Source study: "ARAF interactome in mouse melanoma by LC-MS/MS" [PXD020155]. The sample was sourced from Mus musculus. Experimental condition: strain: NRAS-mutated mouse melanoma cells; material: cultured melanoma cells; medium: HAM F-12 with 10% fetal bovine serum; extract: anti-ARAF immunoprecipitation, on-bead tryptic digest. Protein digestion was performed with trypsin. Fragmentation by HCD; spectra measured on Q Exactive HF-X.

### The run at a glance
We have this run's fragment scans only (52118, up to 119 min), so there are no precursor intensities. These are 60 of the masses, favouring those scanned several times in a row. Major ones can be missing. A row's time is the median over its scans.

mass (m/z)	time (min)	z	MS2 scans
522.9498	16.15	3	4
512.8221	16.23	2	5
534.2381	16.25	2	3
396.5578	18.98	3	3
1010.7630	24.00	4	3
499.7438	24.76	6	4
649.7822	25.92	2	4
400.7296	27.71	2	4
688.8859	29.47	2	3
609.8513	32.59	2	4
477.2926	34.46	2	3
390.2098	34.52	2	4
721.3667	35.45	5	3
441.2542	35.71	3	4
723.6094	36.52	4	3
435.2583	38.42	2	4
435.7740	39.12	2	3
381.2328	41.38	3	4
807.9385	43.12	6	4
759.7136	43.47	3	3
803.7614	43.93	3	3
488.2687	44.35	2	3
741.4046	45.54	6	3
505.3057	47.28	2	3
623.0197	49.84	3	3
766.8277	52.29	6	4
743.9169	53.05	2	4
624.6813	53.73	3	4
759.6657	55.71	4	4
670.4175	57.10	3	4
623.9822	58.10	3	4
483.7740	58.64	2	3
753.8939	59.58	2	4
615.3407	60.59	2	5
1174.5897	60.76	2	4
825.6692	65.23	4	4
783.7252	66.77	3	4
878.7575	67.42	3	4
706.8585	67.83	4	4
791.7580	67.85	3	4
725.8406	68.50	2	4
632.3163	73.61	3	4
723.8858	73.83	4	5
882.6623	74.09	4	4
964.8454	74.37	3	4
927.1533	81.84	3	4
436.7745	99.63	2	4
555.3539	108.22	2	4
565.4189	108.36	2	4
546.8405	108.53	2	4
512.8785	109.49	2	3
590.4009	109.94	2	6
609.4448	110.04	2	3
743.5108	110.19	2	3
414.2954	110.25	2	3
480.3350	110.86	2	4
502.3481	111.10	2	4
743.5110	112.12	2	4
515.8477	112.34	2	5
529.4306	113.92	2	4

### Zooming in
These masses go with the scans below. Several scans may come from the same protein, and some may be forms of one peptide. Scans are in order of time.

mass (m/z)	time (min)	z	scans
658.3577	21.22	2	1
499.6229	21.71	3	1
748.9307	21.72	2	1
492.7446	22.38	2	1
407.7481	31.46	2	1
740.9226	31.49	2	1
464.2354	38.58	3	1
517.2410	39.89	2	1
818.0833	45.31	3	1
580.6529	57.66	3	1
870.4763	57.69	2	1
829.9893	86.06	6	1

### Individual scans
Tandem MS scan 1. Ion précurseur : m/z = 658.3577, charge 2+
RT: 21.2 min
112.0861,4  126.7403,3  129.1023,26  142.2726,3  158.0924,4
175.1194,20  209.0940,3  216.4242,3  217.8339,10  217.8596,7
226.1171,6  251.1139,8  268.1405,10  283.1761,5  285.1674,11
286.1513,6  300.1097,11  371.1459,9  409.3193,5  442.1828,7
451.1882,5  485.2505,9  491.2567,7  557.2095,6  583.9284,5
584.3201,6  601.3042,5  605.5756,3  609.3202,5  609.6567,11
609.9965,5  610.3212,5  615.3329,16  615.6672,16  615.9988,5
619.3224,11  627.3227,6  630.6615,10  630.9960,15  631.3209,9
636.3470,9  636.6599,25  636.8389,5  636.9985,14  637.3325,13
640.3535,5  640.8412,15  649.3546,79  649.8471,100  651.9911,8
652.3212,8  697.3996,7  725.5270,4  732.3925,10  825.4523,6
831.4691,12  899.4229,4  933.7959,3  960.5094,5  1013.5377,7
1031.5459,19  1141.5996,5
Assigned peaks: y1 +R = 175.1194 | y4 +STQ = 491.2567 | y5 +Q = 619.3224 | y6 +L = 732.3925 | y7 +V = 831.4691 | y8 +E = 960.5094 | y9 +A = 1031.5459 | b2 +QR = 285.1674 | b4 +AE = 485.2505 | b5 +V = 584.3201 | b6 +L = 697.3996 | b7 +Q = 825.4523 | b9 +ST = 1013.5377 | b10 +Q = 1141.5996 | y1-NH3 = 158.0924 | y2-NH3 = 286.1513 | y5-H2O = 601.3042 | b2-NH3 = 268.1405 | parent-H2O^2 = 649.3546 | parent-NH3^2 = 649.8471 | imm. R-NH3 = 112.0861
Matches: {"QRAEVLQSTQR": "99%"}

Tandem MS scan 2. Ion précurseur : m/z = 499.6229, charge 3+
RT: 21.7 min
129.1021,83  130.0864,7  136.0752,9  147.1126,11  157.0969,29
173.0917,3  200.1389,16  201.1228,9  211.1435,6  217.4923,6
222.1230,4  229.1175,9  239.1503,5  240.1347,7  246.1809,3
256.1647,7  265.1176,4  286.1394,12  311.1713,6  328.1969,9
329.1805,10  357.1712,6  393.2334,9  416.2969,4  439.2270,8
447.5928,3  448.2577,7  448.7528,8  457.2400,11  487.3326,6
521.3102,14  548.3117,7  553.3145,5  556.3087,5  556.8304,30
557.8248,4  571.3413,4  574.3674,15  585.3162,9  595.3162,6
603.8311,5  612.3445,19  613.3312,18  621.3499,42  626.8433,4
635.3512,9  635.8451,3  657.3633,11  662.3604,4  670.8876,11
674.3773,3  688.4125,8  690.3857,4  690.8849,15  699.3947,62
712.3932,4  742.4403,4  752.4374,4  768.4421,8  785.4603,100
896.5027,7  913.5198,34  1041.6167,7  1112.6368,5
Assigned peaks: y1 +K = 147.1126 | y3 +IR = 416.2969 | y4 +A = 487.3326 | y5 +S = 574.3674 | y6 +N = 688.4125 | y7 +P = 785.4603 | y7^2 = 393.2334 | y8 +Q = 913.5198 | y9 +K = 1041.6167 | y9^2 = 521.3102 | y10^2 +A = 556.8304 | y11^2 +E = 621.3499 | y12^2 +V = 670.8876 | y12^3 = 447.5928 | y13^2 +G = 699.3947 | b2 +VG = 157.0969 | b3 +V = 256.1647 | b7 = 712.3932 | y1-NH3 = 130.0864 | y3-NH3^2 = 200.1389 | y7-NH3 = 768.4421 | y8-H2O^2 = 448.2577 | y8-NH3^2 = 448.7528 | y10-NH3^2 = 548.3117 | y11-H2O^2 = 612.3445 | y13-H2O^2 = 690.3857 | y13-NH3^2 = 690.8849 | a2 = 129.1021 | int(VE-CO) = 201.1228 | int(VE) = 229.1175 | int(GVE) = 286.1394 | int(EAK-H2O) = 311.1713 | int(AKQ) = 328.1969 | int(EAK) = 329.1805 | int(EAKQ) = 457.2400
Matches: {"VGVEAKQPNSAIRK": "99%"}

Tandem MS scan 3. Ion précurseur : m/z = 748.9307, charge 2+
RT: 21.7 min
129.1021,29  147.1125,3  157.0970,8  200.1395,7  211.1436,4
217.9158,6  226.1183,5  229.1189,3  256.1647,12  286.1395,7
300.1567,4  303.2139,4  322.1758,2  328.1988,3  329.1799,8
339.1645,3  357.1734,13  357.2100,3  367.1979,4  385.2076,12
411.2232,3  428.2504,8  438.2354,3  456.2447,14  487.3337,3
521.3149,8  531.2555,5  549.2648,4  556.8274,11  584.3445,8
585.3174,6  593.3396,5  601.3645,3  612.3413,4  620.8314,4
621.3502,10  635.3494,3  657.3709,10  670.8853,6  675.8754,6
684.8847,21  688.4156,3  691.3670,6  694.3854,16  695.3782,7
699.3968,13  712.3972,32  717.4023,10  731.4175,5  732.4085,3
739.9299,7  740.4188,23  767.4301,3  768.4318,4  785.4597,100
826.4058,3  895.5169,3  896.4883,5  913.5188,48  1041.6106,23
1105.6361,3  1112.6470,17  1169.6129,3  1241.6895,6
The same neutral mass as scan 2, at another charge and at about the same time. Recurring here: scan 2's y7, y8, y9, y9^2, y10^2, y11^2, y12^2 and y13^2.
Assigned peaks: y1 +K = 147.1125 | y2 +R = 303.2139 | y4 +AI = 487.3337 | y6 +NS = 688.4156 | y7 +P = 785.4597 | y8 +Q = 913.5188 | y9 +K = 1041.6106 | y9^2 = 521.3149 | y10 +A = 1112.6470 | y10^2 = 556.8274 | y11 +E = 1241.6895 | y11^2 = 621.3502 | y12^2 +V = 670.8853 | y13^2 +G = 699.3968 | b2 +VG = 157.0970 | b3 +V = 256.1647 | b4 +E = 385.2076 | b5 +A = 456.2447 | b6 +K = 584.3445 | b7 +Q = 712.3972 | b13^2 = 675.8754 | y7-NH3 = 768.4318 | y8-H2O = 895.5169 | y8-NH3 = 896.4883 | y11-H2O^2 = 612.3413 | b4-H2O = 367.1979 | b5-H2O = 438.2354 | b7-H2O = 694.3854 | b7-NH3 = 695.3782 | a2 = 129.1021 | a4 = 357.2100 | a5 = 428.2504 | parent-H2O^2 = 739.9299 | parent-NH3^2 = 740.4188 | int(AK) = 200.1395 | int(QP) = 226.1183 | int(VE) = 229.1189 | int(GVE) = 286.1395 | int(VEA) = 300.1567 | int(AKQ) = 328.1988 | int(EAK) = 329.1799 | int(GVEA) = 357.1734
Matches: {"VGVEAKQPNSAIRK": "99%"}

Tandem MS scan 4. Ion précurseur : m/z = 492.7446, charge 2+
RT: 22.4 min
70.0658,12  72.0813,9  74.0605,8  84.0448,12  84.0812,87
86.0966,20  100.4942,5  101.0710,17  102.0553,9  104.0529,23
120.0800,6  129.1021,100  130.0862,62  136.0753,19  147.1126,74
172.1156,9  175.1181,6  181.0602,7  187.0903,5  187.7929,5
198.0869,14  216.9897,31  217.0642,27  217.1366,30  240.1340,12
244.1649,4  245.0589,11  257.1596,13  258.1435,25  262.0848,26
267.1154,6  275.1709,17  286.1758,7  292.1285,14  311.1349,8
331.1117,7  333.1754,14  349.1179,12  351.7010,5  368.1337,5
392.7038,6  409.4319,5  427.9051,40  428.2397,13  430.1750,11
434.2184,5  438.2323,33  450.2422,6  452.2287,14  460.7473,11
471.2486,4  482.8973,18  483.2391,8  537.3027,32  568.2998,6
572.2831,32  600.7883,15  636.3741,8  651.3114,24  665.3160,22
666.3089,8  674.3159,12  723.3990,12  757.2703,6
Assigned peaks: y1 +K = 147.1126 | y2 +Q = 275.1709 | y3 +Y = 438.2323 | y4 +V = 537.3027 | y5 +V = 636.3741 | y6 +S = 723.3990 | b2 +M[Oxidation]N = 262.0848 | b3 +S = 349.1179 | y1-H2O = 129.1021 | y1-NH3 = 130.0862 | y2-H2O = 257.1596 | y2-NH3 = 258.1435 | b2-CH4SO = 198.0869 | b2-NH3 = 245.0589 | b3-H2O = 331.1117 | b4-H2O = 430.1750 | parent-CH4SO^2 = 460.7473 | int(SVV) = 286.1758 | imm. V = 72.0813 | imm. Q-NH3 = 84.0448 | imm. K-NH3 = 84.0812 | imm. Q = 101.0710 | imm. M = 104.0529 | imm. Y = 136.0753
Matches: {"M[Oxidation]NSVVYQK": "99%"}

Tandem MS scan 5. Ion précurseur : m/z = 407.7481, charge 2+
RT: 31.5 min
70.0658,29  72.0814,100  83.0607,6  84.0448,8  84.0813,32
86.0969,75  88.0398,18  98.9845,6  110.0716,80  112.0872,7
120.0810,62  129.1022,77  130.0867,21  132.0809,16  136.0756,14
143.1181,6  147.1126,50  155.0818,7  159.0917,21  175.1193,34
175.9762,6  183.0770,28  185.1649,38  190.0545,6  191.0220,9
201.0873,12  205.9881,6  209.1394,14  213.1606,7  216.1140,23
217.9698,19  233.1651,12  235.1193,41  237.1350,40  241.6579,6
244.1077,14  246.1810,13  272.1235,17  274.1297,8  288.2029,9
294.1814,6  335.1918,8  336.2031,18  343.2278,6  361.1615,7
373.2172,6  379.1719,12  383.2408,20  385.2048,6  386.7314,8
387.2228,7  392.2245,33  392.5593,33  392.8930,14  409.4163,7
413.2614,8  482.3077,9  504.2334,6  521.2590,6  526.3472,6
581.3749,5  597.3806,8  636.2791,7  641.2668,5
Assigned peaks: y1 +R = 175.1193 | y6^2 = 343.2278 | b2 +[Acetyl]-SA = 201.0873 | b3 +A = 272.1235 | b4 +L = 385.2048 | y3-NH3 = 413.2614 | y4-NH3 = 526.3472 | y5-NH3 = 597.3806 | b2-H2O = 183.0770 | imm. V = 72.0814 | imm. L/I = 86.0969 | imm. R-NH3 = 112.0872
Matches: {"[Acetyl]-SAALVRR": "70%"}
Apparently also in the isolation window: HPGSFDVVHVK [z=3] - y1 = 147.1126 | b2 = 235.1193 | y2 = 246.1810 | b4 = 379.1719 | y3 = 383.2408 | y4 = 482.3077 | y5 = 581.3749 | b6 = 641.2668

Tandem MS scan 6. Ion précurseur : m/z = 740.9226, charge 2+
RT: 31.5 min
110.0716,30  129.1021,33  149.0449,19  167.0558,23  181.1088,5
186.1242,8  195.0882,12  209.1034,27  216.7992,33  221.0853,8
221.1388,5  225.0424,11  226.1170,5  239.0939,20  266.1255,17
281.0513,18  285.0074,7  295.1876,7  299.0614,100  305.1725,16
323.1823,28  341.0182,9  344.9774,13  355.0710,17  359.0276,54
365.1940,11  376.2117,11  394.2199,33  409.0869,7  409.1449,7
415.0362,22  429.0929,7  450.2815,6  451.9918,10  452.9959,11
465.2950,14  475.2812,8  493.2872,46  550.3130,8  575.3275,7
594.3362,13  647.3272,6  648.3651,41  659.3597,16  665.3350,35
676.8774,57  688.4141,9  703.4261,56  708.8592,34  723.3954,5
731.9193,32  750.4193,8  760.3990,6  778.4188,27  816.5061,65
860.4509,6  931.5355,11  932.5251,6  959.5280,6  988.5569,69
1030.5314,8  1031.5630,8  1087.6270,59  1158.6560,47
Assigned peaks: y3 +RFK = 450.2815 | y6 +PGV = 703.4261 | y7 +I = 816.5061 | y8 +D = 931.5355 | y9 +G = 988.5569 | y10 +V = 1087.6270 | y11 +A = 1158.6560 | y12^2 +H = 648.3651 | y13^2 +G = 676.8774 | b2 +KG = 186.1242 | b3 +H = 323.1823 | b4 +A = 394.2199 | b5 +V = 493.2872 | b6 +G = 550.3130 | b7 +D = 665.3350 | b8 +I = 778.4188 | b11 +PGV = 1031.5630 | b12^2 +R = 594.3362 | y1-H2O = 129.1021 | b3-H2O = 305.1725 | b4-H2O = 376.2117 | b5-H2O = 475.2812 | b7-H2O = 647.3272 | b13-NH3^2 = 659.3597 | a3 = 295.1876 | a5 = 465.2950 | parent-H2O^2 = 731.9193 | int(HA-CO) = 181.1088 | int(GH) = 195.0882 | int(HA) = 209.1034 | int(GHA) = 266.1255 | int(GHAV) = 365.1940 | imm. H = 110.0716
Matches: {"KGHAVGDIPGVRFK": "99%"}

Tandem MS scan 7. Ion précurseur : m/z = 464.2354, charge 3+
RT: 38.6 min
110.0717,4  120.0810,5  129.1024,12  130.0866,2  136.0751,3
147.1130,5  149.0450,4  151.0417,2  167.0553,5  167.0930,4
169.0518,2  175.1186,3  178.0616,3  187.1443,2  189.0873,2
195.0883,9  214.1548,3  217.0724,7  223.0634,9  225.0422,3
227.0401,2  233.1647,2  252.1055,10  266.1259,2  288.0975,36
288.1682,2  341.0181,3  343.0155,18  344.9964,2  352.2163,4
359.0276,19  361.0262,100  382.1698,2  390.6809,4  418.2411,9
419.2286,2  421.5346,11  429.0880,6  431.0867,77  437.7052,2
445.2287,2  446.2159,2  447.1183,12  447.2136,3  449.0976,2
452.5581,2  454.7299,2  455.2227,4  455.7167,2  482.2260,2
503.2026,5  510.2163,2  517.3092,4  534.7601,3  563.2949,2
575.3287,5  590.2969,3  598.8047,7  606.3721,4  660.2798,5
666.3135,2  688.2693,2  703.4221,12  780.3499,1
Assigned peaks: y1 +K = 147.1130 | y5 = 606.3721 | y6 +P = 703.4221 | y6^2 = 352.2163 | y10^2 = 563.2949 | y11^2 +A = 598.8047 | y12^3 +H = 445.2287 | b2 +GH = 195.0883 | b3 +A = 266.1259 | b6^2 +VGD[Cation:Ca] = 288.0975 | b7 +I = 688.2693 | y1-H2O = 129.1024 | y1-NH3 = 130.0866 | y11-NH3^2 = 590.2969 | a2 = 167.0930 | a7 = 660.2798 | imm. H = 110.0717 | imm. F = 120.0810
Matches: {"GHAVGDIPGVRFK with a calcium ion in place of two protons (+37.947 Da); the site is not settled": "90%"}

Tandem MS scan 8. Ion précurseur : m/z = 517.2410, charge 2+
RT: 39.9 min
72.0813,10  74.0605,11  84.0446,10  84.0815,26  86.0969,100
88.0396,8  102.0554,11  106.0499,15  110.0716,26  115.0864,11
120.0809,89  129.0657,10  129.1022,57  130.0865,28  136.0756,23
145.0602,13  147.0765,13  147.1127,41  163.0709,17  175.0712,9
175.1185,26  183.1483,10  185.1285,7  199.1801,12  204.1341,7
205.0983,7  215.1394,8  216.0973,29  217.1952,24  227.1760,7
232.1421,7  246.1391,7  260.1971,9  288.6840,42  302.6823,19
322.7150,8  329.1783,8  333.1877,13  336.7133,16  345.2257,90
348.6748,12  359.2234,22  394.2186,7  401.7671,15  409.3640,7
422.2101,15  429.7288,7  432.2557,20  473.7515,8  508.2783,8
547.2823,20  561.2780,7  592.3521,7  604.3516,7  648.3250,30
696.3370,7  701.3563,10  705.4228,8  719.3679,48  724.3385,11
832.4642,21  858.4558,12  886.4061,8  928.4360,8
Assigned peaks: y1 +S = 106.0499 | y2 +G = 163.0709 | y7 = 886.4061 | b4 = 561.2780 | b5 +Y = 724.3385 | b7 +FG = 928.4360 | y1-H2O = 88.0396 | y2-H2O = 145.0602 | imm. E-H2O = 84.0446 | imm. E = 102.0554 | imm. F = 120.0809 | imm. Y = 136.0756
Matches: {"FQREYFGS": "98%"}
Apparently also in the isolation window: HGKAPILIATDVASR [z=3] - y1 = 175.1185 | y3 = 333.1877 | b4 = 394.2186 | y4 = 432.2557 | y5 = 547.2823 | y7 = 719.3679

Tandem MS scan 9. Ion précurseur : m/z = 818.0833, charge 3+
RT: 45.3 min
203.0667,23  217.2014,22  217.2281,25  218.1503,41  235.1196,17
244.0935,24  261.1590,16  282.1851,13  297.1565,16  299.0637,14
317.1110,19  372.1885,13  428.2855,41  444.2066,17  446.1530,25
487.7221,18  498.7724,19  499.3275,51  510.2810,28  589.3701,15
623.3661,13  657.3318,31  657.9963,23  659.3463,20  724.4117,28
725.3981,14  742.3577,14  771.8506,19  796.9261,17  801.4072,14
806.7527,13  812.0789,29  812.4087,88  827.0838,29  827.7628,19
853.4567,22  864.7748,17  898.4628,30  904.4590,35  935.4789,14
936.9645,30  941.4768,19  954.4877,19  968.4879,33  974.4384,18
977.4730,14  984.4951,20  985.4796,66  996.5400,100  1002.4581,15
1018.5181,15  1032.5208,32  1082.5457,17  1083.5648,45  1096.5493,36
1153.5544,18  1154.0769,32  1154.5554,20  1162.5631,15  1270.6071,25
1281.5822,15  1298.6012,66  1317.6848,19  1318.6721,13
Assigned peaks: y2 +NK = 261.1590 | y16^2 = 984.4951 | b15^2 = 904.4590 | b16^2 +Q = 968.4879 | b17^2 +Q = 1032.5208 | b18^2 +Q = 1096.5493 | b19^2 +N = 1153.5544 | y3-NH3 = 372.1885 | y19-NH3^2 = 1154.0769 | parent-H2O^3 = 812.0789 | parent-NH3^3 = 812.4087
Matches: {"QRAEVLQSTQRFFSEQQQNK": "90%"}
Apparently also in the isolation window: SDNEETLGRPAQPPNAGESPHSPGVEDAPIAK [z=4] - b2 = 203.0667 | y2 = 218.1503 | b3 = 317.1110 | y4 = 428.2855 | b4 = 446.1530 | y5 = 499.3275 | y10 = 996.5400 | y11 = 1083.5648 | b12 = 1298.6012 | y13 = 1317.6848

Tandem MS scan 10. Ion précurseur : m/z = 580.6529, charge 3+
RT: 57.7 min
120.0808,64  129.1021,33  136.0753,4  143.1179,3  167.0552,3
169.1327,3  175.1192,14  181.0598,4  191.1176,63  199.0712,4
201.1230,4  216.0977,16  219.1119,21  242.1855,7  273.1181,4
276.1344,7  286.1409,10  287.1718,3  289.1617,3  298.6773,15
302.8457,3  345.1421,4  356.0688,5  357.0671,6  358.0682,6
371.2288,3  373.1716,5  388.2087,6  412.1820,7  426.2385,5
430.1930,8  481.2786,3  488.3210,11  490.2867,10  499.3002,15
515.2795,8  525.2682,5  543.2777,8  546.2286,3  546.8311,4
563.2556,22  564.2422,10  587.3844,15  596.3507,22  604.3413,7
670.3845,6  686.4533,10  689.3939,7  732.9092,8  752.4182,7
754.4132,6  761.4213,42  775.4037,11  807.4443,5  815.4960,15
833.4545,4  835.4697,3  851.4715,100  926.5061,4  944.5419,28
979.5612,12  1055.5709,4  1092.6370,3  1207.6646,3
Assigned peaks: y1 +R = 175.1192 | y3 +GG = 289.1617 | y5 +PI = 499.3002 | y6 +P = 596.3507 | y6^2 = 298.6773 | y8 +GT = 754.4132 | y9 +P = 851.4715 | y9^2 = 426.2385 | y10 +K = 979.5612 | y10^2 = 490.2867 | y11 +I = 1092.6370 | y11^2 = 546.8311 | y12 +D = 1207.6646 | y12^2 = 604.3413 | y14^2 +GI = 689.3939 | y15^2 +S = 732.9092 | y16^2 +G = 761.4213 | b2 +AF = 219.1119 | b3 +G = 276.1344 | y9-H2O = 833.4545 | y10-H2O^2 = 481.2786 | y16-H2O^2 = 752.4182 | a2 = 191.1176 | int(IK) = 242.1855 | int(GID) = 286.1409 | int(SGID) = 373.1716 | imm. F = 120.0808
Matches: {"AFGSGIDIKPGTPPIGGR": "99%"}
Apparently also in the isolation window: SQEEVVSLLR [z=2] - b2 = 216.0977 | b3 = 345.1421 | y4 = 488.3210 | y5 = 587.3844 | y6 = 686.4533 | y7 = 815.4960 | y8 = 944.5419

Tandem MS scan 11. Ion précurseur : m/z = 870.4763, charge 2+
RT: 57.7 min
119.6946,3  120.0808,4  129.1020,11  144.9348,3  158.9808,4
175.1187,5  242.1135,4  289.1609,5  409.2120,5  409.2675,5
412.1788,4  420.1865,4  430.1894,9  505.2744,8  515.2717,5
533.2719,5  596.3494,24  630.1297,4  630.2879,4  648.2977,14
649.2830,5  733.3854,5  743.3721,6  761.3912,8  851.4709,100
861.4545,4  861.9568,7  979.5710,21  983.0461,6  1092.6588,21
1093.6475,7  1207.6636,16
Same neutral mass as scan 10, in a different charge state and at about the same time. Recurring here: that scan's y1, y3, y6, y9, y10, y11 and y12.
Assigned peaks: y1 +R = 175.1187 | y3 +GG = 289.1609 | y6 +PPI = 596.3494 | y9 +PGT = 851.4709 | y10 +K = 979.5710 | y11 +I = 1092.6588 | y12 +D = 1207.6636 | b5 = 420.1865 | b6 +I = 533.2719 | b7 +D = 648.2977 | b7-H2O = 630.2879 | b8-H2O = 743.3721 | a6 = 505.2744 | parent-NH3^2 = 861.9568 | imm. F = 120.0808
Matches: {"AFGSGIDIKPGTPPIGGR": "90%"}

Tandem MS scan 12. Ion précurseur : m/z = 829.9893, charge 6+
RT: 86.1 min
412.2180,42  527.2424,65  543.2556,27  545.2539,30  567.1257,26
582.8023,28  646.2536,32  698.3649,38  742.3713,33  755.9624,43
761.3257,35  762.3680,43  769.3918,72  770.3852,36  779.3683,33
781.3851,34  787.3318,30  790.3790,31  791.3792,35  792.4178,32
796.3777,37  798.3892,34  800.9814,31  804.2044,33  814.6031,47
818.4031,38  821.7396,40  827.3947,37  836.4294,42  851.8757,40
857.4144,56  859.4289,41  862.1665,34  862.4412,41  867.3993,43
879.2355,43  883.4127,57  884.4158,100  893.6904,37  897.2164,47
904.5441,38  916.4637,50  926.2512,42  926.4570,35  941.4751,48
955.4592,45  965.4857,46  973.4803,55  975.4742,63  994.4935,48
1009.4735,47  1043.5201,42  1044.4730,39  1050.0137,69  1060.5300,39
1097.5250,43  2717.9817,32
Assigned peaks: no ion series assigned
Matches: unknown

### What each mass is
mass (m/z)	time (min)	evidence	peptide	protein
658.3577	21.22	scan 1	QRAEVLQSTQR	Prrc2c
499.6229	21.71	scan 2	VGVEAKQPNSAIRK	Rps23
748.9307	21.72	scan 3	VGVEAKQPNSAIRK	Rps23
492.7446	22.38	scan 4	M[Oxidation]NSVVYQK	Prrc2c
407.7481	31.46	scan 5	[Acetyl]-SAALVRR (uncertain)	Rps19bp1, if the peptide is right
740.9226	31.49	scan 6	KGHAVGDIPGVRFK	Rps23
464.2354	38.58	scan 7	GHAVGDIPGVRFK, carrying a calcium ion in place of two protons (+37.947 Da) at an undetermined site	Rps23
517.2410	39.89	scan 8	FQREYFGS	Rps19bp1
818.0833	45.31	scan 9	QRAEVLQSTQRFFSEQQQNK	Prrc2c
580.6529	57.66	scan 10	AFGSGIDIKPGTPPIGGR	Prrc2c
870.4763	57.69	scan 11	AFGSGIDIKPGTPPIGGR	Prrc2c
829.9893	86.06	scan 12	no label	-

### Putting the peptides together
- Scans 1, 4, 9, 10 and 11: 4 peptides of Protein PRRC2C (Prrc2c, Q3TLH4). These scans cover residues 2614-2631, 2654-2661 and 2765-2784 of its 2846 residues.
- Scans 2, 3, 6 and 7: 3 peptides of Small ribosomal subunit protein uS12 (Rps23, P62267). These scans cover residues 55-68 and 108-121 of its 143 residues.